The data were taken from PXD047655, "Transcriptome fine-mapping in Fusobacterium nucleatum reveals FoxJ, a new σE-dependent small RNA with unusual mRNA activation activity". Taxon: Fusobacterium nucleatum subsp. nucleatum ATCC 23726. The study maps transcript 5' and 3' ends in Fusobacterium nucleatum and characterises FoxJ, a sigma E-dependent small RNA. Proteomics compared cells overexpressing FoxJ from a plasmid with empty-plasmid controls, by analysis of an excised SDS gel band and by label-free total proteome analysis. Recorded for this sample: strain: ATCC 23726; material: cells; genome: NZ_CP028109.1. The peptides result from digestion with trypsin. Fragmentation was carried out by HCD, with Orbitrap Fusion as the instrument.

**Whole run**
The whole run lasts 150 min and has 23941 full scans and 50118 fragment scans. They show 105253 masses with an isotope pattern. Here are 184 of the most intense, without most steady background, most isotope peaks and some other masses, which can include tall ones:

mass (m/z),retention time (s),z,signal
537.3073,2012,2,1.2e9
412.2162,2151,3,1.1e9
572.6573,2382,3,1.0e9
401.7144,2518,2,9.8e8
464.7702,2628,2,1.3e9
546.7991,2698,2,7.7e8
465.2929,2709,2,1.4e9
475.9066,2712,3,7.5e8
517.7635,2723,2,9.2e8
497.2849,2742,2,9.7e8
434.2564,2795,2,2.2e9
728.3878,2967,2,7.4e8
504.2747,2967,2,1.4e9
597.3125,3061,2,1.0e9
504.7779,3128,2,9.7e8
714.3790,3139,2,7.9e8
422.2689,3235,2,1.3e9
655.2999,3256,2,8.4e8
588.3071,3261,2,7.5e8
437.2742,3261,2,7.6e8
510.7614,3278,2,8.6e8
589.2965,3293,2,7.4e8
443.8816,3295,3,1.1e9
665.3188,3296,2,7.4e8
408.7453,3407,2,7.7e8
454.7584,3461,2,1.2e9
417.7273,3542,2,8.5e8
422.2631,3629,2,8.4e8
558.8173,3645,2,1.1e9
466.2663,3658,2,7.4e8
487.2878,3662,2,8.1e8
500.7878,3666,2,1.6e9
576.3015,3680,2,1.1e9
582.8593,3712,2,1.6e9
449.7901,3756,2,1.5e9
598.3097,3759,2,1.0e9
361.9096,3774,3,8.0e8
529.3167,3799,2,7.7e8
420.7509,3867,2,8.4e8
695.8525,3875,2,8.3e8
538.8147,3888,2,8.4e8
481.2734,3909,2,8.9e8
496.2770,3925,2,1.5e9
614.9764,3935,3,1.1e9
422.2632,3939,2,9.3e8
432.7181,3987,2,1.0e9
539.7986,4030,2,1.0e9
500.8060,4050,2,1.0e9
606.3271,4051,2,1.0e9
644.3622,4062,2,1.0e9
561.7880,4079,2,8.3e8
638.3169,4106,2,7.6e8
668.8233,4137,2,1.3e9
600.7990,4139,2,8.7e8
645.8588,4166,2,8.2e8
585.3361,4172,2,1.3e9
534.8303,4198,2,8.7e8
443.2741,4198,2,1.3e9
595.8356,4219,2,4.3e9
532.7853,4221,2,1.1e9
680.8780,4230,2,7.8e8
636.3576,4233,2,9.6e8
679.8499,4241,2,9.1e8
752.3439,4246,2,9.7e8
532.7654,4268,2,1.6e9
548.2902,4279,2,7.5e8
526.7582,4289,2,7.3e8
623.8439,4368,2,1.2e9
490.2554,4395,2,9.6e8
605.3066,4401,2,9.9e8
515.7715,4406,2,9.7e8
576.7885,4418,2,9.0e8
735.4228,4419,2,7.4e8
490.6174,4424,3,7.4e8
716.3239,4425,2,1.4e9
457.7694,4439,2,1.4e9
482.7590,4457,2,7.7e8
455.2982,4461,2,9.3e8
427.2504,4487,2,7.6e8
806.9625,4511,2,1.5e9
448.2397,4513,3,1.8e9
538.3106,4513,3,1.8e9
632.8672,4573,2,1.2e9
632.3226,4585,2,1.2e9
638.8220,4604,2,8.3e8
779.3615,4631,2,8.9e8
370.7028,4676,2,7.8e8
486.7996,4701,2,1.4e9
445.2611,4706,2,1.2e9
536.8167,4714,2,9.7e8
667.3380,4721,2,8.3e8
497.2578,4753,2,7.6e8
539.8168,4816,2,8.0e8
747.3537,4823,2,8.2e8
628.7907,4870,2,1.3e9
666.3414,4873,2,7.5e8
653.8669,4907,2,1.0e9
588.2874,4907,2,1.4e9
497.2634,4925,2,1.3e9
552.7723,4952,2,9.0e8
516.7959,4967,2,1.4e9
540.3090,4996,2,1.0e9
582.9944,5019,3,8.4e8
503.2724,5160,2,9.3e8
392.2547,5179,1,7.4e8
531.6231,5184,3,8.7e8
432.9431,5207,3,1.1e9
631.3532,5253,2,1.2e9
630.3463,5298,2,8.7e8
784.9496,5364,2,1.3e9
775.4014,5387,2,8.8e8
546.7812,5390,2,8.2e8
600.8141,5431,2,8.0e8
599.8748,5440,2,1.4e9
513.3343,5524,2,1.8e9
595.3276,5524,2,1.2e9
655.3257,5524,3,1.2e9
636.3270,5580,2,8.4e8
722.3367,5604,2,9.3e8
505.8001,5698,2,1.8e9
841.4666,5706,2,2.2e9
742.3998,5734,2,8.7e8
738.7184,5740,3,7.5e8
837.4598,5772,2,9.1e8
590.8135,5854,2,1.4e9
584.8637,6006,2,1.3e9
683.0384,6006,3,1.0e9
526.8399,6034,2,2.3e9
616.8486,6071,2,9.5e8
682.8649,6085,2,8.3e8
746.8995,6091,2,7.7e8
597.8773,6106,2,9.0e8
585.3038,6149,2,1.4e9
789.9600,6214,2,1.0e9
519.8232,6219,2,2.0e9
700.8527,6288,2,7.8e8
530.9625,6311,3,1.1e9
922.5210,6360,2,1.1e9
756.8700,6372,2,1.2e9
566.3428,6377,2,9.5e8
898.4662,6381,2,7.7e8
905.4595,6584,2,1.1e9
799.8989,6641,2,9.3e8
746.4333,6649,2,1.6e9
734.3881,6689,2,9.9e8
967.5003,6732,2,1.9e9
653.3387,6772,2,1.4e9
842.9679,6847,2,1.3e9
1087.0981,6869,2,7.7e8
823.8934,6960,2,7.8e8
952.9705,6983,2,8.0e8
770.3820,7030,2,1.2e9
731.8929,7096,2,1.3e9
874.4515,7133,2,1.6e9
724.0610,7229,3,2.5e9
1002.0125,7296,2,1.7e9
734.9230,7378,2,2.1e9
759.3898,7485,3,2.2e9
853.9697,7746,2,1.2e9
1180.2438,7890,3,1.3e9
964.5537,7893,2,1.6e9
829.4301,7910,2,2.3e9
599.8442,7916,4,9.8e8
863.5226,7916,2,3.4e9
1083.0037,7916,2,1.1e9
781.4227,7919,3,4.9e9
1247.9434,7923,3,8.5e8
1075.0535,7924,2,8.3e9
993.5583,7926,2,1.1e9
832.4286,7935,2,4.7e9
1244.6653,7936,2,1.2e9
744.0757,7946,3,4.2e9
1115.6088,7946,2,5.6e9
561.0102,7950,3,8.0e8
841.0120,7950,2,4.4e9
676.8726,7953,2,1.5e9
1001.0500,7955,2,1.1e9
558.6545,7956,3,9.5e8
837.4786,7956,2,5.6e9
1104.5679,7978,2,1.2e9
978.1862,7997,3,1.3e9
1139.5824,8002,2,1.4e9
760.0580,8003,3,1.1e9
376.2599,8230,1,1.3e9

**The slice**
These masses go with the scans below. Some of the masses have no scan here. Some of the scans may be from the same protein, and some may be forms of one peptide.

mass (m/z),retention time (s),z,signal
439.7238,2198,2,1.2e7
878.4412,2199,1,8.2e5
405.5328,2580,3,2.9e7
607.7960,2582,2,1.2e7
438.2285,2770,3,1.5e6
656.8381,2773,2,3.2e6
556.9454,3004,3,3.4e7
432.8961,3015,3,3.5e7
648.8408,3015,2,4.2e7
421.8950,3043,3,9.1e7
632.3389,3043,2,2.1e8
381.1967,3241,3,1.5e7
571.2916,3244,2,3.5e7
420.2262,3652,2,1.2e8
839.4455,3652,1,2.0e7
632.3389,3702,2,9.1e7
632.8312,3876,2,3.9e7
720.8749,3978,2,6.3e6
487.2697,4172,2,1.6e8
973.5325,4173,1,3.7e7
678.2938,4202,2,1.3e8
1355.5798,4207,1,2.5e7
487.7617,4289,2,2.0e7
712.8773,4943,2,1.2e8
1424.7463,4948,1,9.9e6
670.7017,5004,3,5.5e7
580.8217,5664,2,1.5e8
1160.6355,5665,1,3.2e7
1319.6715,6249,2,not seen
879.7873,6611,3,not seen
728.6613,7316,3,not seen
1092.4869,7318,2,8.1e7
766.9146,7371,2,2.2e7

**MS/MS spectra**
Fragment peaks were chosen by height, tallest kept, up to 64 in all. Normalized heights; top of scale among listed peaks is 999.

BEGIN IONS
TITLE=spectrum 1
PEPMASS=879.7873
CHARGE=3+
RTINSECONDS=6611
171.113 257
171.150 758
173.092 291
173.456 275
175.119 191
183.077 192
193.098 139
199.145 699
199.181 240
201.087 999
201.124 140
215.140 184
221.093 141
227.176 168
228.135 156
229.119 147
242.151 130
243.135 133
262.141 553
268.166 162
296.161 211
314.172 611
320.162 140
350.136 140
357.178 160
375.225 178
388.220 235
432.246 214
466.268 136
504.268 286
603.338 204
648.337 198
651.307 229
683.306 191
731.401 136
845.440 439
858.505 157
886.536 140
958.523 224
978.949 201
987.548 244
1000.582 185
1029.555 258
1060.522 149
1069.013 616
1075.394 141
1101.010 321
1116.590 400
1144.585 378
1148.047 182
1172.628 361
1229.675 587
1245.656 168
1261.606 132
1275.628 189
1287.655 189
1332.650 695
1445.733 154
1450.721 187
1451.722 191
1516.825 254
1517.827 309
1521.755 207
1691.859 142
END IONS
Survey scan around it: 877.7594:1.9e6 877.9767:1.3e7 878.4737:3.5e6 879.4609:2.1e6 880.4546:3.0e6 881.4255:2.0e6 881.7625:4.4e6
Proposed peptide: VVVGYEADLGLAYDGDADRLIAVDK
Assignment confidence: 0.90
Peak identities: 262.141 [y2] | 432.246 [y4] | 1000.582 [y9] | 1172.628 [y11] | 1287.655 [y12] | 1450.721 [y13] | 1521.755 [y14] | 1691.859 [y16] | 1060.522 [y20^2+] | 199.145 [b2] | 1116.590 [b11] | 171.150 [a2] | 242.151 [GLA internal] | 320.162 [VGY internal] | 350.136 [GYE internal] | 357.178 [ADLG internal] | 1451.722 [y13 isotope]
Likely interfering peptide: KLSTVLEEEILTNIR, charge 2, m/z 879.50; its peaks: 175.119 [y1] | 858.505 [y7] | 987.548 [y8] | 1229.675 [y10] | 1516.825 [y13]

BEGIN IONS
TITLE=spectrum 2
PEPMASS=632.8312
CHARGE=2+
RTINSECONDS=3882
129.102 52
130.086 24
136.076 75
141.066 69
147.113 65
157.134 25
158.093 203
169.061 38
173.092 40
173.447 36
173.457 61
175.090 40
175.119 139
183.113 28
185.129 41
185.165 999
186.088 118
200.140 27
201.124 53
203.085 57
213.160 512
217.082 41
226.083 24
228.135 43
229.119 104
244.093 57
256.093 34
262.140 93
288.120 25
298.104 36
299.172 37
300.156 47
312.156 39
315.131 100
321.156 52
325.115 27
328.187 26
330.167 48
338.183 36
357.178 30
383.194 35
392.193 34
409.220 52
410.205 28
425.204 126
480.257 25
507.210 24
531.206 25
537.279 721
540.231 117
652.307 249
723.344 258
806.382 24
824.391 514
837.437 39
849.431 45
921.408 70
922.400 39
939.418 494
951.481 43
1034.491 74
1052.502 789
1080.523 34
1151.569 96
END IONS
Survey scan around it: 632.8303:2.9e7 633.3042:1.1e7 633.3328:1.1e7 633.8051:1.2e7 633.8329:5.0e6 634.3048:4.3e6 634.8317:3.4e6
Proposed peptide: IVLDTAN[+0.9840]GAAYR
Assignment confidence: 0.99
Peak identities: 175.119 [y1] | 338.183 [y2] | 409.220 [y3] | 480.257 [y4] | 537.279 [y5] | 652.307 [y6] | 723.344 [y7] | 824.391 [y8] | 939.418 [y9] | 1052.502 [y10] | 1151.569 [y11] | 213.160 [b2] | 158.093 [y1-NH3] | 321.156 [y2-NH3] | 392.193 [y3-NH3] | 806.382 [y8-H2O] | 921.408 [y9-H2O] | 922.400 [y9-NH3] | 1034.491 [y10-H2O] | 185.165 [a2] | 173.092 [TA internal] | 201.124 [LD-CO internal] | 217.082 [DT internal] | 229.119 [LD internal] | 244.093 [AN[+0.9840]G internal] | 288.120 [DTA internal] | 312.156 [LDT-H2O internal] | 315.131 [AN[+0.9840]GA internal] | 328.187 [VLD internal] | 330.167 [LDT internal] | 136.076 [immonium Y]

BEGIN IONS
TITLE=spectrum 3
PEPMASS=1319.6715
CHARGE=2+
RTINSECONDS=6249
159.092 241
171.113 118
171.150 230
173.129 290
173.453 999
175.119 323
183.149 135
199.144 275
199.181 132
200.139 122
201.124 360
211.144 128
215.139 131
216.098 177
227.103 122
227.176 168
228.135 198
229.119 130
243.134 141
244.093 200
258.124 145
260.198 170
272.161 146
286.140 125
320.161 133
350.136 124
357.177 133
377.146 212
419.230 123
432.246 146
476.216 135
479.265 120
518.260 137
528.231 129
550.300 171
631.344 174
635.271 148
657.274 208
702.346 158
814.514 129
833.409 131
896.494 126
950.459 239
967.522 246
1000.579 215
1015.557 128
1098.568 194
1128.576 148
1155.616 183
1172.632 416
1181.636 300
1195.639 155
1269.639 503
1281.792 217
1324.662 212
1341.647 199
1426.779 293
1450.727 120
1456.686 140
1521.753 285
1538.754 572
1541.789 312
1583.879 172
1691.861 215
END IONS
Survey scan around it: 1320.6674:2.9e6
Proposed peptide: VVVGYEADLGLAYDGDADRLIAVDK via the M+1 peak
Assignment confidence: 0.90
Peak identities: 432.246 [y4] | 814.514 [y7] | 1000.579 [y9] | 1172.632 [y11] | 1450.727 [y13] | 1521.753 [y14] | 1691.861 [y16] | 1269.639 [y24^2+] | 199.144 [b2] | 833.409 [b8] | 171.150 [a2] | 244.093 [GDA internal] | 286.140 [DLG internal] | 320.161 [VGY internal] | 350.136 [GYE internal] | 357.177 [ADLG internal] | 419.230 [VVGY internal]

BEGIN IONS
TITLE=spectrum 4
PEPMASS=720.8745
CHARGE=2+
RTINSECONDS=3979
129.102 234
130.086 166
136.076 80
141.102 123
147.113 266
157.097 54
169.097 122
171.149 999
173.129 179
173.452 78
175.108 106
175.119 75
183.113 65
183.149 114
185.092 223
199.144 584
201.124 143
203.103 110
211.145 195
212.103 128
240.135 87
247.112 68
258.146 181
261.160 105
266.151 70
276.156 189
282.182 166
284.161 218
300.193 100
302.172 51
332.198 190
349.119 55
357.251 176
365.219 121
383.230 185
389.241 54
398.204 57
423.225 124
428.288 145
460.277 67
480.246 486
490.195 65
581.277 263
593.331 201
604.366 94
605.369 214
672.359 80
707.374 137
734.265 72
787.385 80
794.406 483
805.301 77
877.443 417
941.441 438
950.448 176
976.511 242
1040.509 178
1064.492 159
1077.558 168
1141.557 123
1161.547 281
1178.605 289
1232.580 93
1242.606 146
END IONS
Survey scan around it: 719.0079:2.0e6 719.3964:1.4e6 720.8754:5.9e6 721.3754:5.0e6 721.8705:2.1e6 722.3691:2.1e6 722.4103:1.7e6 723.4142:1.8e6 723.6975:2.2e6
Proposed peptide: VVTTVM[+15.9949]SNIGFEK
Assignment confidence: 0.99
Peak identities: 147.113 [y1] | 276.156 [y2] | 423.225 [y3] | 480.246 [y4] | 593.331 [y5] | 707.374 [y6] | 794.406 [y7] | 941.441 [y8] | 1040.509 [y9] | 1141.557 [y10] | 1242.606 [y11] | 199.144 [b2] | 300.193 [b3] | 129.102 [y1-H2O] | 130.086 [y1-NH3] | 258.146 [y2-H2O] | 877.443 [y8-CH4SO] | 976.511 [y9-CH4SO] | 1077.558 [y10-CH4SO] | 1178.605 [y11-CH4SO] | 282.182 [b3-H2O] | 383.230 [b4-H2O] | 171.149 [a2] | 173.129 [VT-CO internal] | 175.108 [TT-CO internal] | 183.113 [VT-H2O internal] | 185.092 [TT-H2O internal] | 201.124 [VT internal] | 203.103 [TT internal] | 247.112 [VM[+15.9949] internal] | 284.161 [VTT-H2O internal] | 302.172 [VTT internal] | 349.119 [M[+15.9949]SN internal]
Likely interfering peptide: IPAPNYDEDAPLK, charge 2, m/z 721.86; its peaks: 211.145 [b2] | 357.251 [y3] | 428.288 [y4] | 672.359 [y6] | 787.385 [y7] | 950.448 [y8] | 1064.492 [y9] | 1161.547 [y10] | 1232.580 [y11]

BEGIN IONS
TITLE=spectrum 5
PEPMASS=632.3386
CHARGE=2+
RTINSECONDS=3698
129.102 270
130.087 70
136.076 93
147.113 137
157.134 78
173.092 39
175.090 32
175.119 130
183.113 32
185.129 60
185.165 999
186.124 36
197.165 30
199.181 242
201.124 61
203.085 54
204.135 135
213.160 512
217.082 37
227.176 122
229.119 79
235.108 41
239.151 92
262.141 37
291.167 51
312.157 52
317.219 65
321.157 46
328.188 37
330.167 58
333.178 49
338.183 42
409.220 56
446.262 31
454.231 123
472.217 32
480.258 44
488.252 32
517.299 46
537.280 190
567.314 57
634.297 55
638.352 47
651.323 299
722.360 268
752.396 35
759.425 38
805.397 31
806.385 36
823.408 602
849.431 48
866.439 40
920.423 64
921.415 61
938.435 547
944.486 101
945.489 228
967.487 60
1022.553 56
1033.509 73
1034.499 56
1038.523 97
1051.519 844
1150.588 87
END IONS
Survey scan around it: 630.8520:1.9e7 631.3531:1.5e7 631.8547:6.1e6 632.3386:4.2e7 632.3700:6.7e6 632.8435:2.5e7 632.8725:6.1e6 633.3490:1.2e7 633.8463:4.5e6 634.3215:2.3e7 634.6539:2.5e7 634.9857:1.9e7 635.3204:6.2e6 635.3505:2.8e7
Against scan 2, the neutral mass is about 0.99 Da lighter. The peaks in common include scan 2's b2, y1, y2, y3, y4 and y5. Moved by the same mass: scan 2's y6 to 651.323, y7 to 722.360, y8 to 823.408, y9 to 938.435, y10 to 1051.519.
Proposed peptide: IVLDTANGAAYR
Assignment confidence: 0.99
Peak identities: 175.119 [y1] | 338.183 [y2] | 409.220 [y3] | 480.258 [y4] | 537.280 [y5] | 651.323 [y6] | 722.360 [y7] | 823.408 [y8] | 938.435 [y9] | 1051.519 [y10] | 1150.588 [y11] | 213.160 [b2] | 321.157 [y2-NH3] | 634.297 [y6-NH3] | 805.397 [y8-H2O] | 806.385 [y8-NH3] | 920.423 [y9-H2O] | 921.415 [y9-NH3] | 1033.509 [y10-H2O] | 1034.499 [y10-NH3] | 185.165 [a2] | 173.092 [TA internal] | 201.124 [LD-CO internal] | 217.082 [DT internal] | 229.119 [LD internal] | 235.108 [AY internal] | 312.157 [LDT-H2O internal] | 328.188 [VLD internal] | 330.167 [LDT internal] | 136.076 [immonium Y]
Likely interfering peptide: LLATNNALYGSK, charge 2, m/z 632.84; its peaks: 147.113 [y1] | 227.176 [b2] | 291.167 [y3] | 454.231 [y4] | 567.314 [y5] | 638.352 [y6] | 752.396 [y7] | 866.439 [y8] | 967.487 [y9] | 1038.523 [y10]

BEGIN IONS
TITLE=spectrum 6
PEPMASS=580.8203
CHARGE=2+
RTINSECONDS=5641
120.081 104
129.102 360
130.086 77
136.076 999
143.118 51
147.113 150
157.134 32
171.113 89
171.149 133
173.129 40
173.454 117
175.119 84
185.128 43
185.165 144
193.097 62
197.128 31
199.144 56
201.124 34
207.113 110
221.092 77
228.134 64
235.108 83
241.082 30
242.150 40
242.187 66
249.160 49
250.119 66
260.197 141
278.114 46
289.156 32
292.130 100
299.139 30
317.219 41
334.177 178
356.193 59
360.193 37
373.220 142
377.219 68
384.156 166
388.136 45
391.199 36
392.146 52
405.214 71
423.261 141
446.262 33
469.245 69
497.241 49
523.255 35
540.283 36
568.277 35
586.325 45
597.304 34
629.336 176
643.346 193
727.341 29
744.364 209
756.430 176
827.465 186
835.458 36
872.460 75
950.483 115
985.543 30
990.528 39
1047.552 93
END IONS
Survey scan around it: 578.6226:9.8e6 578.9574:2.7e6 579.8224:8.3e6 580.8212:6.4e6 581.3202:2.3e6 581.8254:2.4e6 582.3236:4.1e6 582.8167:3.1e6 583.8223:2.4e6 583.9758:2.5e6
Proposed peptide: LGYALGYYLK
Assignment confidence: 0.99
Peak identities: 147.113 [y1] | 260.197 [y2] | 423.261 [y3] | 586.325 [y4] | 643.346 [y5] | 756.430 [y6] | 827.465 [y7] | 990.528 [y8] | 1047.552 [y9] | 171.113 [b2] | 334.177 [b3] | 405.214 [b4] | 129.102 [y1-H2O] | 130.086 [y1-NH3] | 242.187 [y2-H2O] | 143.118 [a2] | 377.219 [a4] | 157.134 [AL-CO internal] | 185.128 [AL internal] | 193.097 [GY-CO internal] | 207.113 [YA-CO internal] | 221.092 [GY internal] | 235.108 [YA internal] | 242.150 [ALG internal] | 292.130 [GYA internal] | 384.156 [GYY internal] | 497.241 [LGYY internal] | 136.076 [immonium Y]

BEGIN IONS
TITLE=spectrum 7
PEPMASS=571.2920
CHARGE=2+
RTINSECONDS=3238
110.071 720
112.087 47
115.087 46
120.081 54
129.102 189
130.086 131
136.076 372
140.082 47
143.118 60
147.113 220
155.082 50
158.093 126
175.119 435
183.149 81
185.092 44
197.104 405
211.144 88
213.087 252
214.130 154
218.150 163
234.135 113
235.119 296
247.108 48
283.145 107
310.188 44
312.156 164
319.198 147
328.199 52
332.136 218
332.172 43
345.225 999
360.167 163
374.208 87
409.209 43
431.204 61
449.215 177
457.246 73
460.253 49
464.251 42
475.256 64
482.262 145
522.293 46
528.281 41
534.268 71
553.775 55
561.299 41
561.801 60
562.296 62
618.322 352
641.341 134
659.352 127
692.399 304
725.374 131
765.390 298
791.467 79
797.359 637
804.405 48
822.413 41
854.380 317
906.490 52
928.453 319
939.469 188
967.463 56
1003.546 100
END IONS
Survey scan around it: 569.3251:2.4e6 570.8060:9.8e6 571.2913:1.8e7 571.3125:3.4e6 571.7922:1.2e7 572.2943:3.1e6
Proposed peptide: GRYFGTDGIR
Assignment confidence: 0.99
Peak identities: 175.119 [y1] | 345.225 [y3] | 460.253 [y4] | 561.299 [y5] | 618.322 [y6] | 765.390 [y7] | 928.453 [y8] | 214.130 [b2] | 797.359 [b7] | 854.380 [b8] | 967.463 [b9] | 158.093 [y1-NH3] | 328.199 [y3-NH3] | 534.268 [y9-NH3^2+] | 197.104 [b2-NH3] | 360.167 [b3-NH3] | 939.469 [a9] | 112.087 [immonium R-NH3] | 120.081 [immonium F] | 136.076 [immonium Y]
Likely interfering peptide: HPDVPIYTAK, charge 2, m/z 570.81; its peaks: 147.113 [y1] | 218.150 [y2] | 235.119 [b2] | 319.198 [y3] | 449.215 [b4] | 482.262 [y4] | 659.352 [b6] | 692.399 [y6] | 791.467 [y7] | 822.413 [b7] | 906.490 [y8] | 1003.546 [y9]

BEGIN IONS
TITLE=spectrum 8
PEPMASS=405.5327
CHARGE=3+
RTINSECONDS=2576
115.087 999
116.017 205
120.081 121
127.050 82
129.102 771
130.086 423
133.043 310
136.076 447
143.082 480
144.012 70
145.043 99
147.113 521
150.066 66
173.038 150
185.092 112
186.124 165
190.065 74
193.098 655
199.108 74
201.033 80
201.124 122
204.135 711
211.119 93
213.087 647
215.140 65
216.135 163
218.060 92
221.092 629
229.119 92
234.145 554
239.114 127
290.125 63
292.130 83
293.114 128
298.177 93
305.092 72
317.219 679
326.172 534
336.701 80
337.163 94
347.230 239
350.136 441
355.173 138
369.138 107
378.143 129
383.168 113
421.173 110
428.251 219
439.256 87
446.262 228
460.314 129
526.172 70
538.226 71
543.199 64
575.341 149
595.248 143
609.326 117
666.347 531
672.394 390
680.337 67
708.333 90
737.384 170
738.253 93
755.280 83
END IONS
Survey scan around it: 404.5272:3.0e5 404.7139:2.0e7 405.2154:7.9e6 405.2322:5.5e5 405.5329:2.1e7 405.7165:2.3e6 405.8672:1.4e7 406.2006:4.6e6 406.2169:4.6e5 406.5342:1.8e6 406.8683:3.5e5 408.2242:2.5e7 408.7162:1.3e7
Proposed peptide: C[+57.0215]GSTHPDILSK
Assignment confidence: 0.99
Peak identities: 147.113 [y1] | 234.145 [y2] | 347.230 [y3] | 460.314 [y4] | 575.341 [y5] | 672.394 [y6] | 336.701 [y6^2+] | 218.060 [b2] | 305.092 [b3] | 543.199 [b5] | 755.280 [b7] | 378.143 [b7^2+] | 129.102 [y1-H2O] | 130.086 [y1-NH3] | 216.135 [y2-H2O] | 369.138 [b7-H2O^2+] | 133.043 [a1] | 190.065 [a2] | 326.172 [PDI internal] | 383.168 [GSTH internal] | 439.256 [PDIL internal]

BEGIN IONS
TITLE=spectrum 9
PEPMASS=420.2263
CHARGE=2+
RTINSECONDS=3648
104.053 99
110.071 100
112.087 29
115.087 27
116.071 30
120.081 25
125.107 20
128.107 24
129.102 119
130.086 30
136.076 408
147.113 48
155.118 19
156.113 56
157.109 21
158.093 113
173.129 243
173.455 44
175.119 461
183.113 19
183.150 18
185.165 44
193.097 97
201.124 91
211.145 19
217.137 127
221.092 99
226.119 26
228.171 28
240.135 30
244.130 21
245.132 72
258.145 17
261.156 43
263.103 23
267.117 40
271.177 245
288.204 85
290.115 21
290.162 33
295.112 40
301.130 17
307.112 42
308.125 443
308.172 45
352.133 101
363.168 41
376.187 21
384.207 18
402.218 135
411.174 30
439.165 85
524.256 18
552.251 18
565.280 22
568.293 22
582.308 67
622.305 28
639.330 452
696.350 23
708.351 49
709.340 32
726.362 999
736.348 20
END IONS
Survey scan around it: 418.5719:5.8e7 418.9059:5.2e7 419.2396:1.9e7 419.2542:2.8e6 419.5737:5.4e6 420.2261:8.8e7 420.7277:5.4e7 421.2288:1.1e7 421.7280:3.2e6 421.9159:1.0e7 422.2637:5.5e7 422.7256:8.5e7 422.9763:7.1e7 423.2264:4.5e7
Proposed peptide: ISGYMLR
Assignment confidence: 0.99
Peak identities: 175.119 [y1] | 288.204 [y2] | 582.308 [y4] | 639.330 [y5] | 726.362 [y6] | 201.124 [b2] | 258.145 [b3] | 552.251 [b5] | 157.109 [y1-H2O] | 158.093 [y1-NH3] | 271.177 [y2-NH3] | 402.218 [y3-NH3] | 565.280 [y4-NH3] | 622.305 [y5-NH3] | 708.351 [y6-H2O] | 709.340 [y6-NH3] | 183.113 [b2-H2O] | 240.135 [b3-H2O] | 173.129 [a2] | 524.256 [a5] | 193.097 [GY-CO internal] | 217.137 [ML-CO internal] | 221.092 [GY internal] | 245.132 [ML internal] | 267.117 [YM-CO internal] | 290.115 [SGY-H2O internal] | 295.112 [YM internal] | 308.125 [SGY internal] | 352.133 [GYM internal] | 439.165 [SGYM internal] | 104.053 [immonium M] | 112.087 [immonium R-NH3] | 136.076 [immonium Y]

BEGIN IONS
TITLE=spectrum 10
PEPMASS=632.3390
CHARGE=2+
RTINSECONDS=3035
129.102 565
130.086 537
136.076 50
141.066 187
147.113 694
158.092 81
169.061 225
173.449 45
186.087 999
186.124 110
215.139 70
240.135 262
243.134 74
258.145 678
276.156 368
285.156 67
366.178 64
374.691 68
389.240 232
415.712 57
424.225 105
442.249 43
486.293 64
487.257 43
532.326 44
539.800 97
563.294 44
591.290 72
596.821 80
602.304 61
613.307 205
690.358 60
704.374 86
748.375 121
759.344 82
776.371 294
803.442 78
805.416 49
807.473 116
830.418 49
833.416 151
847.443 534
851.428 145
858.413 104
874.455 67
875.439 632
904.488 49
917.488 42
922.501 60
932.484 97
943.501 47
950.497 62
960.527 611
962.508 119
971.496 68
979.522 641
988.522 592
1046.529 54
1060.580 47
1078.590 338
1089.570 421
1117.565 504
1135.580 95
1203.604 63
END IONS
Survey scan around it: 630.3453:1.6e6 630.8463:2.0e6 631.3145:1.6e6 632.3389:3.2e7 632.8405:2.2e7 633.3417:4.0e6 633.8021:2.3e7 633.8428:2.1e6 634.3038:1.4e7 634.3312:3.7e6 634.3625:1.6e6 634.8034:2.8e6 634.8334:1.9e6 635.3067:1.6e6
Proposed peptide: ANVGDRYVLEK
Assignment confidence: 0.99
Peak identities: 147.113 [y1] | 276.156 [y2] | 389.240 [y3] | 807.473 [y6] | 922.501 [y7] | 979.522 [y8] | 1078.590 [y9] | 539.800 [y9^2+] | 596.821 [y10^2+] | 186.087 [b2] | 285.156 [b3] | 613.307 [b6] | 776.371 [b7] | 875.439 [b8] | 988.522 [b9] | 1117.565 [b10] | 129.102 [y1-H2O] | 130.086 [y1-NH3] | 258.145 [y2-H2O] | 904.488 [y7-H2O] | 1060.580 [y9-H2O] | 169.061 [b2-NH3] | 759.344 [b7-NH3] | 858.413 [b8-NH3] | 971.496 [b9-NH3] | 158.092 [a2] | 748.375 [a7] | 847.443 [a8] | 960.527 [a9] | 1089.570 [a10] | 215.139 [LE-CO internal] | 243.134 [LE internal] | 532.326 [RYVL internal] | 136.076 [immonium Y]

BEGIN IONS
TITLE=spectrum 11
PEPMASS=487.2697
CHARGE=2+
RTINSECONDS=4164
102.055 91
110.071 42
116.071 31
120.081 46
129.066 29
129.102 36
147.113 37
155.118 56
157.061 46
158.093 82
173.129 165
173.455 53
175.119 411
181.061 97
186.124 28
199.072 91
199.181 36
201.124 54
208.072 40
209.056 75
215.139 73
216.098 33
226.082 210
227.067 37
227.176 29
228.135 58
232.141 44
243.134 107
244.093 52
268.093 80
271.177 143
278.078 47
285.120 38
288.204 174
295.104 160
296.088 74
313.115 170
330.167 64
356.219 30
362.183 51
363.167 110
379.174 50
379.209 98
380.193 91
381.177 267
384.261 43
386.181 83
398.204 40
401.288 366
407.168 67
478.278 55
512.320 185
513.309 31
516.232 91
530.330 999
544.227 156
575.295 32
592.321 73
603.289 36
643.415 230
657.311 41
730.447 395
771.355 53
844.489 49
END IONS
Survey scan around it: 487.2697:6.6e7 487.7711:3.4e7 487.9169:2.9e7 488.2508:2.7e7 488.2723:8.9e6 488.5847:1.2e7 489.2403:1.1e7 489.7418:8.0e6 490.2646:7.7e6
Proposed peptide: ENSIELLR
Assignment confidence: 0.99
Peak identities: 175.119 [y1] | 288.204 [y2] | 401.288 [y3] | 530.330 [y4] | 643.415 [y5] | 730.447 [y6] | 844.489 [y7] | 244.093 [b2] | 158.093 [y1-NH3] | 271.177 [y2-NH3] | 384.261 [y3-NH3] | 512.320 [y4-H2O] | 513.309 [y4-NH3] | 226.082 [b2-H2O] | 227.067 [b2-NH3] | 313.115 [b3-H2O] | 102.055 [a1] | 216.098 [a2] | 173.129 [SI-CO internal] | 199.181 [LL-CO internal] | 201.124 [SI internal] | 215.139 [IE-CO internal] | 227.176 [LL internal] | 243.134 [IE internal] | 330.167 [SIE internal] | 356.219 [IEL internal]

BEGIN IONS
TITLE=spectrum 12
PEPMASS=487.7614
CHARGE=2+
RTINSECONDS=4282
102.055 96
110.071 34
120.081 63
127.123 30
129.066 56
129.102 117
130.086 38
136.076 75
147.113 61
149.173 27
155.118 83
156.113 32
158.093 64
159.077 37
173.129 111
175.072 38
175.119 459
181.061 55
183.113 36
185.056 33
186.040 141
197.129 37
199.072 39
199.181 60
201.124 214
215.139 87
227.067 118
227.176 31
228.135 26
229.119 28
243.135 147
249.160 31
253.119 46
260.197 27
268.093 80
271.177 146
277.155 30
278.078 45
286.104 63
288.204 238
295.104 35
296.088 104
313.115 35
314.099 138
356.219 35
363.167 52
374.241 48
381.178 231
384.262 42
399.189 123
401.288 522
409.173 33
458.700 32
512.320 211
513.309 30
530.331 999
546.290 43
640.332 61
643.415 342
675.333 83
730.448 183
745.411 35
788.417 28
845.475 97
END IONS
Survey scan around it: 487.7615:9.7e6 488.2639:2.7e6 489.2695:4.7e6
Compared with scan 11, the neutral mass is about 0.98 Da heavier. Recurring here: scan 11's y1, y2, y3, y4, y5 and y6. Shifted by that mass: scan 11's y7 to 845.475.
Proposed peptide: EN[+0.9840]SIELLR
Assignment confidence: 0.99
Peak identities: 175.119 [y1] | 288.204 [y2] | 401.288 [y3] | 530.331 [y4] | 643.415 [y5] | 730.448 [y6] | 845.475 [y7] | 158.093 [y1-NH3] | 271.177 [y2-NH3] | 384.262 [y3-NH3] | 512.320 [y4-H2O] | 513.309 [y4-NH3] | 227.067 [b2-H2O] | 314.099 [b3-H2O] | 102.055 [a1] | 173.129 [SI-CO internal] | 183.113 [SI-H2O internal] | 199.181 [LL-CO internal] | 201.124 [SI internal] | 215.139 [IE-CO internal] | 227.176 [LL internal] | 243.135 [IE internal] | 356.219 [IEL internal]

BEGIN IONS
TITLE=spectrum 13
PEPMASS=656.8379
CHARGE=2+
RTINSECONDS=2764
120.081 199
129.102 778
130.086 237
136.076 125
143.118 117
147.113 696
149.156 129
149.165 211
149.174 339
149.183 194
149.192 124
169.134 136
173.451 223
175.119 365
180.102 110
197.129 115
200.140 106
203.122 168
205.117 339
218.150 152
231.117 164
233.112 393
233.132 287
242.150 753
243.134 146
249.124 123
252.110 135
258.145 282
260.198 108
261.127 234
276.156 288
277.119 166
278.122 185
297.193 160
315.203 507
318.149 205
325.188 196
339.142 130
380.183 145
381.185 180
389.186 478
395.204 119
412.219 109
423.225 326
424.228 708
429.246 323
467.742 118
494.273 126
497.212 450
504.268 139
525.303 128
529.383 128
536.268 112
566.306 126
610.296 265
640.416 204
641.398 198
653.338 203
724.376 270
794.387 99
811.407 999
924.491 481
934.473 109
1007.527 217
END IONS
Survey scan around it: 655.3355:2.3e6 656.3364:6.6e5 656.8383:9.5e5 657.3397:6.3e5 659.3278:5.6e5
Proposed peptide: AGIM[+15.9949]ISASHNPAK
Assignment confidence: 0.99
Peak identities: 147.113 [y1] | 218.150 [y2] | 315.203 [y3] | 429.246 [y4] | 566.306 [y5] | 653.338 [y6] | 724.376 [y7] | 811.407 [y8] | 924.491 [y9] | 536.268 [y10^2+] | 242.150 [b3] | 389.186 [b4] | 129.102 [y1-H2O] | 130.086 [y1-NH3] | 200.140 [y2-H2O] | 297.193 [y3-H2O] | 412.219 [y4-NH3] | 794.387 [y8-NH3] | 1007.527 [y10-CH4SO] | 504.268 [y10-CH4SO^2+] | 325.188 [b4-CH4SO] | 525.303 [b6-CH4SO] | 934.473 [b10-CH4SO] | 318.149 [GIM[+15.9949] internal] | 339.142 [SHN internal]

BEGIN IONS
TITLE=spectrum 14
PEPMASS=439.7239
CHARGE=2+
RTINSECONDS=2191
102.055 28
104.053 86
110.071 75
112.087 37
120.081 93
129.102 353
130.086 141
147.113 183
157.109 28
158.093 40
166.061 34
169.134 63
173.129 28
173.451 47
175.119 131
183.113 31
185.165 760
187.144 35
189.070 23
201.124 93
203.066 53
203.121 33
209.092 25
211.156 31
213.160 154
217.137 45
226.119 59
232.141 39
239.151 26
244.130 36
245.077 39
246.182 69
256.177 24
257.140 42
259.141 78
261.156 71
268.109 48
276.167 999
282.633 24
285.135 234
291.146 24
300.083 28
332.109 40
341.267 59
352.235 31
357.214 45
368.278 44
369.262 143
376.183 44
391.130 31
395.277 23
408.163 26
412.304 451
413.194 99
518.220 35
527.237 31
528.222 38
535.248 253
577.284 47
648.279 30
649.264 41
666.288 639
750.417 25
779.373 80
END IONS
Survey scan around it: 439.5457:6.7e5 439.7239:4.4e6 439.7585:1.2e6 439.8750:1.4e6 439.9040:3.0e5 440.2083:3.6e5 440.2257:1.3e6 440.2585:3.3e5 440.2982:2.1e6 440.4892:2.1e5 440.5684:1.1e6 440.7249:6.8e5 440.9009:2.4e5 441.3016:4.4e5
Proposed peptide: VIMGSDTR
Assignment confidence: 0.99
Peak identities: 175.119 [y1] | 276.167 [y2] | 535.248 [y5] | 666.288 [y6] | 779.373 [y7] | 213.160 [b2] | 157.109 [y1-H2O] | 158.093 [y1-NH3] | 259.141 [y2-NH3] | 518.220 [y5-NH3] | 648.279 [y6-H2O] | 649.264 [y6-NH3] | 185.165 [a2] | 189.070 [MG internal] | 203.066 [SD internal] | 391.130 [MGSD internal] | 104.053 [immonium M] | 112.087 [immonium R-NH3]

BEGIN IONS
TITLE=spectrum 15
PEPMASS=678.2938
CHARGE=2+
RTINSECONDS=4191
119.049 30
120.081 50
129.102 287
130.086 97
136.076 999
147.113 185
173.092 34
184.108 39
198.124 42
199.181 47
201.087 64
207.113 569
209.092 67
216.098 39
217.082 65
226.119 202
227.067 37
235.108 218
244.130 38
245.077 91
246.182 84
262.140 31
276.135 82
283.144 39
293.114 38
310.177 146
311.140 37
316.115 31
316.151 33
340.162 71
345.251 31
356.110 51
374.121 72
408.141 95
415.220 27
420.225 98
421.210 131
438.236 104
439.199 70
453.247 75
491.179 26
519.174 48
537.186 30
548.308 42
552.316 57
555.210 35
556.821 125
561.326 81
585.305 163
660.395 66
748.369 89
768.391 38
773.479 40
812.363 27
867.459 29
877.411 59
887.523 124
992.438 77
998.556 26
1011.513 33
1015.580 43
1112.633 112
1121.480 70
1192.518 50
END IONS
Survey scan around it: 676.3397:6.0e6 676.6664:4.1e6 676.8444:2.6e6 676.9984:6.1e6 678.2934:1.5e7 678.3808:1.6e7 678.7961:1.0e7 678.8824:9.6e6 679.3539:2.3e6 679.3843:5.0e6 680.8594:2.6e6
Proposed peptide: YAEDEYFQYK
Assignment confidence: 0.99
Peak identities: 147.113 [y1] | 310.177 [y2] | 438.236 [y3] | 585.305 [y4] | 748.369 [y5] | 877.411 [y6] | 992.438 [y7] | 1121.480 [y8] | 1192.518 [y9] | 235.108 [b2] | 129.102 [y1-H2O] | 130.086 [y1-NH3] | 420.225 [y3-H2O] | 421.210 [y3-NH3] | 207.113 [a2] | 173.092 [AE-CO internal] | 201.087 [AE internal] | 217.082 [ED-CO internal] | 227.067 [ED-H2O internal] | 245.077 [ED internal] | 276.135 [FQ internal] | 283.144 [YF-CO internal] | 293.114 [EY internal] | 311.140 [YF internal] | 316.115 [AED internal] | 356.110 [EDE-H2O internal] | 374.121 [EDE internal] | 408.141 [DEY internal] | 439.199 [YFQ internal] | 537.186 [EDEY internal] | 555.210 [DEYF internal] | 120.081 [immonium F] | 136.076 [immonium Y]
Likely interfering peptide: DKPQNLVSEVVK, charge 2, m/z 678.38; its peaks: 244.130 [b2] | 246.182 [y2] | 345.251 [y3] | 561.326 [y5] | 660.395 [y6] | 773.479 [y7] | 887.523 [y8] | 1011.513 [b9] | 1015.580 [y9] | 1112.633 [y10]

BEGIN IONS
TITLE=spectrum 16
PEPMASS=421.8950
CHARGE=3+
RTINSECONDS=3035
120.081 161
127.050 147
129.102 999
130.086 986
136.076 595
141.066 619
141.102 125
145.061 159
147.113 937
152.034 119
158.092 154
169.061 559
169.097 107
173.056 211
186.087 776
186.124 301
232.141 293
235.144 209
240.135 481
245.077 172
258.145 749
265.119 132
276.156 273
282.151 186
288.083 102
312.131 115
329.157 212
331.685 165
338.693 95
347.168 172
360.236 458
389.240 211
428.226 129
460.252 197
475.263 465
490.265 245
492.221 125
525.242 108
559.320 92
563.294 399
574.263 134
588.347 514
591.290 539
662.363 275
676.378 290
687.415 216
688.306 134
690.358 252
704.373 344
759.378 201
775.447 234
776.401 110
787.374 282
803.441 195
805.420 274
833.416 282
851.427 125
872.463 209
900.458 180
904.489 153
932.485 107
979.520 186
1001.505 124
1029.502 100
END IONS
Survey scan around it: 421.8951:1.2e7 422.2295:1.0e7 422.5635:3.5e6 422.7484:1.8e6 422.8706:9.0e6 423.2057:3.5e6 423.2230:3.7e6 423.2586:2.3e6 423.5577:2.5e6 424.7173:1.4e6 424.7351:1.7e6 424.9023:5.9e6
The same neutral mass as scan 10, in a different charge state and at about the same time. Shared peaks include scan 10's b2, y1, y2, y3 and y8.
Proposed peptide: ANVGDRYVLEK
Assignment confidence: 0.99
Peak identities: 147.113 [y1] | 276.156 [y2] | 389.240 [y3] | 979.520 [y8] | 490.265 [y8^2+] | 186.087 [b2] | 129.102 [y1-H2O] | 130.086 [y1-NH3] | 258.145 [y2-H2O] | 904.489 [y7-H2O] | 169.061 [b2-NH3] | 158.092 [a2] | 329.157 [GDR internal] | 428.226 [VGDR internal] | 492.221 [GDRY internal] | 136.076 [immonium Y]

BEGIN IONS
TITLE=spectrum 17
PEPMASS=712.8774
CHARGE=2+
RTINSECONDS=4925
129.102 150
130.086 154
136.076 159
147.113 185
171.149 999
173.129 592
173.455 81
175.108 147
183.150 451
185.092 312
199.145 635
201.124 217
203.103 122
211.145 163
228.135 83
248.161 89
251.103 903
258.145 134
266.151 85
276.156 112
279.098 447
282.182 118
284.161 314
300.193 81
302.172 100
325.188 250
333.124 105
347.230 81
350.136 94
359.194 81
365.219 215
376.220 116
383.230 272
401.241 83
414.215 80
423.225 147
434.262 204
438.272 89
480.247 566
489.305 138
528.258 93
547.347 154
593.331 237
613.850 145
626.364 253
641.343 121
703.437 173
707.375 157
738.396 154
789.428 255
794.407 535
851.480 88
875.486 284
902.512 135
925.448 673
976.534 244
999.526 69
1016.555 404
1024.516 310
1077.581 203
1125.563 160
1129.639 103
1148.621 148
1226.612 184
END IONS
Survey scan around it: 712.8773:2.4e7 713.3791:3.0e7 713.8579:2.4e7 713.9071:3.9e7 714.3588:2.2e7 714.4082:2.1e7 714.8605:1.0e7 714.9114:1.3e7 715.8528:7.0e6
Compared with scan 4, this peptide measures about 15.99 Da lighter. The peaks in common include scan 4's b3, y1, y2, y3, y4, y5, y6 and y7. Shifted by that mass: that scan's y8 to 925.448, y9 to 1024.516, y10 to 1125.563, y11 to 1226.612.
Proposed peptide: VVTTVMSNIGFEK
Assignment confidence: 0.99
Peak identities: 147.113 [y1] | 276.156 [y2] | 423.225 [y3] | 480.247 [y4] | 593.331 [y5] | 707.375 [y6] | 794.407 [y7] | 925.448 [y8] | 1024.516 [y9] | 1125.563 [y10] | 1226.612 [y11] | 199.145 [b2] | 300.193 [b3] | 401.241 [b4] | 129.102 [y1-H2O] | 130.086 [y1-NH3] | 258.145 [y2-H2O] | 282.182 [b3-H2O] | 383.230 [b4-H2O] | 171.149 [a2] | 284.161 [VTT-H2O internal] | 302.172 [VTT internal] | 333.124 [MSN internal]

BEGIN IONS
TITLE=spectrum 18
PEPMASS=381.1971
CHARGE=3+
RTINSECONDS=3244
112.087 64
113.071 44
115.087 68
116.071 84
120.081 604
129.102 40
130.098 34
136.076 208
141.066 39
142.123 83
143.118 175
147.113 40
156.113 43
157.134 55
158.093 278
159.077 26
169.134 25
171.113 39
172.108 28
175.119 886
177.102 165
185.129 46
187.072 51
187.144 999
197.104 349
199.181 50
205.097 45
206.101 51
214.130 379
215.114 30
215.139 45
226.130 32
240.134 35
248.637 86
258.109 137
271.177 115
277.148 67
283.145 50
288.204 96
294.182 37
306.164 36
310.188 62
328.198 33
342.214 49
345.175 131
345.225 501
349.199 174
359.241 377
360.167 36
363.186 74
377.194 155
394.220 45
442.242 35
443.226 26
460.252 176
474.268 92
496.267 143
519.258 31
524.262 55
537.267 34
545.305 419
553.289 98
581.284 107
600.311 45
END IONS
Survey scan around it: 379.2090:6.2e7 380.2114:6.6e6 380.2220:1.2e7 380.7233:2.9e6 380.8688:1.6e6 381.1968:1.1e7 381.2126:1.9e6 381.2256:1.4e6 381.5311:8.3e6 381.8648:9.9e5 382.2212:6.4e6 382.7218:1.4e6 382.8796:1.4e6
Same neutral mass as scan 7, in a different charge state and at about the same time. Recurring here: that scan's b2, y1, y3 and y4.
Proposed peptide: GRYFGTDGIR
Assignment confidence: 0.99
Peak identities: 175.119 [y1] | 288.204 [y2] | 345.225 [y3] | 460.252 [y4] | 214.130 [b2] | 377.194 [b3] | 524.262 [b4] | 581.284 [b5] | 158.093 [y1-NH3] | 271.177 [y2-NH3] | 328.198 [y3-NH3] | 442.242 [y4-H2O] | 443.226 [y4-NH3] | 600.311 [y6-H2O] | 197.104 [b2-NH3] | 360.167 [b3-NH3] | 349.199 [a3] | 496.267 [a4] | 553.289 [a5] | 141.066 [GT-H2O internal] | 143.118 [GI-CO internal] | 159.077 [GT internal] | 171.113 [GI internal] | 177.102 [FG-CO internal] | 205.097 [FG internal] | 112.087 [immonium R-NH3] | 120.081 [immonium F] | 136.076 [immonium Y]

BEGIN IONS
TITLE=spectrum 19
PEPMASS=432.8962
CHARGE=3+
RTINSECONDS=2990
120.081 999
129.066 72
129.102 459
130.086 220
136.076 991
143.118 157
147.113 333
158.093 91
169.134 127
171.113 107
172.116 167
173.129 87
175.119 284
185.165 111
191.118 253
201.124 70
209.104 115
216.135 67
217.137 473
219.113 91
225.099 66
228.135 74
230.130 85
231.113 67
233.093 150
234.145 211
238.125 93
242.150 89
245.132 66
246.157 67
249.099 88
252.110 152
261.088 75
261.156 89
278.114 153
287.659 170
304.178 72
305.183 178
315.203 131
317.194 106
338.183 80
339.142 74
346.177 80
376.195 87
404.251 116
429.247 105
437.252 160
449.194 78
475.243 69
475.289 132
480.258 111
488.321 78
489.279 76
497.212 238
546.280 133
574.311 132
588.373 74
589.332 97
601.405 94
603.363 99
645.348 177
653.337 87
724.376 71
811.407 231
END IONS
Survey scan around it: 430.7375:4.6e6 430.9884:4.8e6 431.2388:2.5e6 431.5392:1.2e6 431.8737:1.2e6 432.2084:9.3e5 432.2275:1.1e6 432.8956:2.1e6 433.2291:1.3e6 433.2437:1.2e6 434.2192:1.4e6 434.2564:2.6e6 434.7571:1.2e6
Against scan 13, this peptide measures about 15.99 Da lighter. Shared peaks include scan 13's b3, y1, y3, y4, y6, y7 and y8.
Proposed peptide: AGIMISASHNPAK
Assignment confidence: 0.90
Peak identities: 147.113 [y1] | 315.203 [y3] | 429.247 [y4] | 653.337 [y6] | 724.376 [y7] | 811.407 [y8] | 129.066 [b2] | 242.150 [b3] | 129.102 [y1-H2O] | 130.086 [y1-NH3] | 201.124 [y2-NH3]

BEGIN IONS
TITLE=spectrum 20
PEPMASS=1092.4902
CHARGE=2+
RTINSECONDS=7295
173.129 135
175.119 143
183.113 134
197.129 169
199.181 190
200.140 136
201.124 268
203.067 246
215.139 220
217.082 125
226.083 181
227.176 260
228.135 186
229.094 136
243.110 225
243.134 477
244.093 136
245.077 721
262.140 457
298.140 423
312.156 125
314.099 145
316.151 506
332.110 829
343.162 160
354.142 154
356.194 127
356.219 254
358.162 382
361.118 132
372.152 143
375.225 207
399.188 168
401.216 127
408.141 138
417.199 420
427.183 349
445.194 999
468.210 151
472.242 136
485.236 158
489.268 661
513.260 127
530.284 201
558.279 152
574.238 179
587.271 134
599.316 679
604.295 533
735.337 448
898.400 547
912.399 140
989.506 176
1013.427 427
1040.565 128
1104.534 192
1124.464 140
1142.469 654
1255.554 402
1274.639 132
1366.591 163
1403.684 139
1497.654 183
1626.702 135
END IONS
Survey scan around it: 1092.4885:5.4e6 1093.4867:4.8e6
Proposed peptide: LSDEIENQIEDYMDNLDK
Assignment confidence: 0.99
Peak identities: 262.140 [y2] | 375.225 [y3] | 489.268 [y4] | 604.295 [y5] | 735.337 [y6] | 898.400 [y7] | 1013.427 [y8] | 1142.469 [y9] | 1255.554 [y10] | 1497.654 [y12] | 1626.702 [y13] | 201.124 [b2] | 316.151 [b3] | 445.194 [b4] | 558.279 [b5] | 472.242 [y4-NH3] | 587.271 [y5-NH3] | 1124.464 [y9-H2O] | 1366.591 [y11-NH3] | 183.113 [b2-H2O] | 298.140 [b3-H2O] | 427.183 [b4-H2O] | 912.399 [b8-NH3] | 173.129 [a2] | 417.199 [a4] | 530.284 [a5] | 200.140 [NL-CO internal] | 203.067 [SD internal] | 215.139 [EI-CO internal] | 217.082 [DE-CO internal] | 226.083 [EN-H2O internal] | 228.135 [NL internal] | 243.110 [NQ internal] | 243.134 [EI internal] | 244.093 [EN internal] | 245.077 [DE internal] | 314.099 [SDE-H2O internal] | 332.110 [SDE internal] | 343.162 [DNL internal] | 354.142 [ENQ-H2O internal] | 356.194 [NQI internal] | 358.162 [DEI internal] | 361.118 [MDN internal] | 372.152 [ENQ internal] | 408.141 [EDY internal] | 485.236 [IENQ internal]

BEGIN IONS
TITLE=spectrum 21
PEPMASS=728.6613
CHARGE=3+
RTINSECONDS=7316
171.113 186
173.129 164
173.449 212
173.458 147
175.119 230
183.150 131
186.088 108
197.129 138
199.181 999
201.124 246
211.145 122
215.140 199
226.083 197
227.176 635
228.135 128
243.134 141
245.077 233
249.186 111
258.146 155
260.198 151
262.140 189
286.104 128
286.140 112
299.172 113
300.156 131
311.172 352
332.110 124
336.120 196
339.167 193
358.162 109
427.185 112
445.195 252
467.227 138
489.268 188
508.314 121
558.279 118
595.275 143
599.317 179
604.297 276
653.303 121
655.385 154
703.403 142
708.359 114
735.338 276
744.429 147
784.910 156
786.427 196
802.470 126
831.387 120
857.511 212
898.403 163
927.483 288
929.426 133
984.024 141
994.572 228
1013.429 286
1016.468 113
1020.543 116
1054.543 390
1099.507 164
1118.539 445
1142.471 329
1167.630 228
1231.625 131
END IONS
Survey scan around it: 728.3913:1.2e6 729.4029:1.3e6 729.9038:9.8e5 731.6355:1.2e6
Same neutral mass as scan 20, in a different charge state and at about the same time. Shared peaks include scan 20's b5, y2, y4, y5, y6, y7, y8 and y9.
Proposed peptide: LSDEIENQIEDYMDNLDK
Assignment confidence: 0.99
Peak identities: 262.140 [y2] | 489.268 [y4] | 604.297 [y5] | 735.338 [y6] | 898.403 [y7] | 1013.429 [y8] | 1142.471 [y9] | 201.124 [b2] | 445.195 [b4] | 558.279 [b5] | 929.426 [b8] | 427.185 [b4-H2O] | 173.129 [a2] | 332.110 [SDE internal] | 358.162 [DEI internal]
Likely interfering peptide: ILIGGAM[+15.9949]MFTFLK, charge 2, m/z 729.40; its peaks: 227.176 [b2] | 260.198 [y2] | 508.314 [y4] | 655.385 [y5] | 786.427 [y6] | 1118.539 [y10] | 1231.625 [y11]

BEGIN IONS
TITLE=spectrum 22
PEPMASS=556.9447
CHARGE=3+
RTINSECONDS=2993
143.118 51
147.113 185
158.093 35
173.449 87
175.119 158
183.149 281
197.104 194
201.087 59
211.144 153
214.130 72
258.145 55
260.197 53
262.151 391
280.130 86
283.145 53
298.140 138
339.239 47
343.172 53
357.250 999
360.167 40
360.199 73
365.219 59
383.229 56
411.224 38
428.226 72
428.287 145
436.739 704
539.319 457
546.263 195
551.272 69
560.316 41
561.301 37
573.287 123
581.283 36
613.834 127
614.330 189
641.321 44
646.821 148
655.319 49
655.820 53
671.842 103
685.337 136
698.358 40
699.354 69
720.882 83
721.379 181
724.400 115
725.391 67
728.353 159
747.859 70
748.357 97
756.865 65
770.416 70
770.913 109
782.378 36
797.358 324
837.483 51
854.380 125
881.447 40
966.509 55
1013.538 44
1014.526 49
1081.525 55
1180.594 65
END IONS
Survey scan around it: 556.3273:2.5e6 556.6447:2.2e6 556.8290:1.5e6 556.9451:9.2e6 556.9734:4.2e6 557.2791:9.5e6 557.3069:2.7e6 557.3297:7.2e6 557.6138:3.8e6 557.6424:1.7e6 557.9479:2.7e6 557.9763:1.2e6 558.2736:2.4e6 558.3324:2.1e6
Relative to scan 18, the neutral mass is about 527.24 Da heavier. Shared peaks include scan 18's b2, b5 and y1.
Proposed peptide: GRYFGTDGIRGEANR
Assignment confidence: 0.99
Peak identities: 175.119 [y1] | 360.199 [y3] | 546.263 [y5] | 436.739 [y8^2+] | 573.287 [y11^2+] | 646.821 [y12^2+] | 728.353 [y13^2+] | 214.130 [b2] | 581.283 [b5] | 797.358 [b7] | 854.380 [b8] | 1180.594 [b11] | 655.319 [b12^2+] | 747.859 [b14^2+] | 158.093 [y1-NH3] | 343.172 [y3-NH3] | 685.337 [y6-NH3] | 428.226 [y8-NH3^2+] | 197.104 [b2-NH3] | 360.167 [b3-NH3] | 551.272 [precursor-NH3^3+] | 655.820 [b12^2+ isotope] | 748.357 [b14^2+ isotope]

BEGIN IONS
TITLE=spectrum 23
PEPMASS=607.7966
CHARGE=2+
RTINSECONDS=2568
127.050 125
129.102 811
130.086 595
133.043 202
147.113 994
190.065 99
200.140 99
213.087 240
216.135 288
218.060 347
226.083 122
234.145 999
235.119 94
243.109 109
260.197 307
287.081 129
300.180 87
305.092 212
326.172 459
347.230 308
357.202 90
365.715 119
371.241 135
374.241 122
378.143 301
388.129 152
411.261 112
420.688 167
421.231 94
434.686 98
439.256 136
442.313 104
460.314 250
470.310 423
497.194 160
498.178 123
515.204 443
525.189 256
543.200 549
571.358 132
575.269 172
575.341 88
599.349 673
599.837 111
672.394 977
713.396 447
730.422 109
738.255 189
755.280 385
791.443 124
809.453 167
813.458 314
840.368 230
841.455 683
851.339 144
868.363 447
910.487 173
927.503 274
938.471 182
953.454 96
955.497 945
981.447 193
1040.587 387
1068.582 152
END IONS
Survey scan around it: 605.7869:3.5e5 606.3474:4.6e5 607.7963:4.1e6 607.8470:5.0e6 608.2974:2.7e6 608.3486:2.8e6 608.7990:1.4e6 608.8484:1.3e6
Same neutral mass as scan 8, in a different charge state and at about the same time. Shared peaks include scan 8's b7, b7^2+, y1, y2, y3, y4, y5 and y6.
Proposed peptide: C[+57.0215]GSTHPDILSK
Assignment confidence: 0.99
Peak identities: 147.113 [y1] | 234.145 [y2] | 347.230 [y3] | 460.314 [y4] | 575.341 [y5] | 672.394 [y6] | 809.453 [y7] | 218.060 [b2] | 305.092 [b3] | 543.200 [b5] | 755.280 [b7] | 378.143 [b7^2+] | 868.363 [b8] | 434.686 [b8^2+] | 981.447 [b9] | 129.102 [y1-H2O] | 130.086 [y1-NH3] | 216.135 [y2-H2O] | 791.443 [y7-H2O] | 287.081 [b3-H2O] | 388.129 [b4-H2O] | 525.189 [b5-H2O] | 133.043 [a1] | 190.065 [a2] | 515.204 [a5] | 840.368 [a8] | 953.454 [a9] | 213.087 [PD internal] | 235.119 [HP internal] | 326.172 [PDI internal] | 439.256 [PDIL internal]
Likely interfering peptide: RLTVENQNLK, charge 2, m/z 607.85; its peaks: 260.197 [y2] | 371.241 [b3] | 374.241 [y3] | 470.310 [b4] | 599.349 [b5] | 713.396 [b6] | 841.455 [b7] | 955.497 [b8] | 1068.582 [b9]

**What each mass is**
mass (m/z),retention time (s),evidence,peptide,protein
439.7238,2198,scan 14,VIMGSDTR,glmM
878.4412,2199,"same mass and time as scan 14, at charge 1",VIMGSDTR,glmM
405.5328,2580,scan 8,C[+57.0215]GSTHPDILSK,glmM
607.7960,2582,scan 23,C[+57.0215]GSTHPDILSK,glmM
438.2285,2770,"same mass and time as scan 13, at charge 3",AGIM[+15.9949]ISASHNPAK,glmM
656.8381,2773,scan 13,AGIM[+15.9949]ISASHNPAK,glmM
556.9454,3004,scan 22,GRYFGTDGIRGEANR,glmM
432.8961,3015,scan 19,AGIMISASHNPAK,glmM
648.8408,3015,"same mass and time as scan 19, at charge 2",AGIMISASHNPAK,glmM
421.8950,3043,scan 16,ANVGDRYVLEK,glmM
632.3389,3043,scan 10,ANVGDRYVLEK,glmM
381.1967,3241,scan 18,GRYFGTDGIR,glmM
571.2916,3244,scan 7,GRYFGTDGIR,glmM
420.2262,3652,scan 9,ISGYMLR,glmM
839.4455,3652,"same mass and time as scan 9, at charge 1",ISGYMLR,glmM
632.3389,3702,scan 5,IVLDTANGAAYR,glmM
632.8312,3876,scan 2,IVLDTAN[+0.9840]GAAYR,glmM
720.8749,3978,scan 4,VVTTVM[+15.9949]SNIGFEK,glmM
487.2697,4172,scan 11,ENSIELLR,glmM
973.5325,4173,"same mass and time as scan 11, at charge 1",ENSIELLR,glmM
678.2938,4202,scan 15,YAEDEYFQYK,glmM
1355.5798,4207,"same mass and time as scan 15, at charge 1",YAEDEYFQYK,glmM
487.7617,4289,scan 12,EN[+0.9840]SIELLR,glmM
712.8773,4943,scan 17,VVTTVMSNIGFEK,glmM
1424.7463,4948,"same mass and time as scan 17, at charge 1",VVTTVMSNIGFEK,glmM
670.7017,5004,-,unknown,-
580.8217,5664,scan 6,LGYALGYYLK,glmM
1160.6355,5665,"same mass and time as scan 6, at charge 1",LGYALGYYLK,glmM
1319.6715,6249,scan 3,VVVGYEADLGLAYDGDADRLIAVDK via the M+1 peak,glmM
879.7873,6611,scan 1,VVVGYEADLGLAYDGDADRLIAVDK,glmM
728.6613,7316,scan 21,LSDEIENQIEDYMDNLDK,glmM
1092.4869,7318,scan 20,LSDEIENQIEDYMDNLDK,glmM
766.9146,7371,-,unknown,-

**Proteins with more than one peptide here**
- Scans 1, 2, 3, 4, 5, 6, 7, 8, 9, 10, 11, 12, 13, 14, 15, 16, 17, 18, 19, 20, 21, 22 and 23: 14 peptides of Phosphoglucosamine mutase (glmM, Q8R6A7). These scans cover residues 2-16, 26-35, 46-60, 96-108, 122-139, 155-164, 180-191, 220-255, 284-296 and 300-318 of its 452 residues.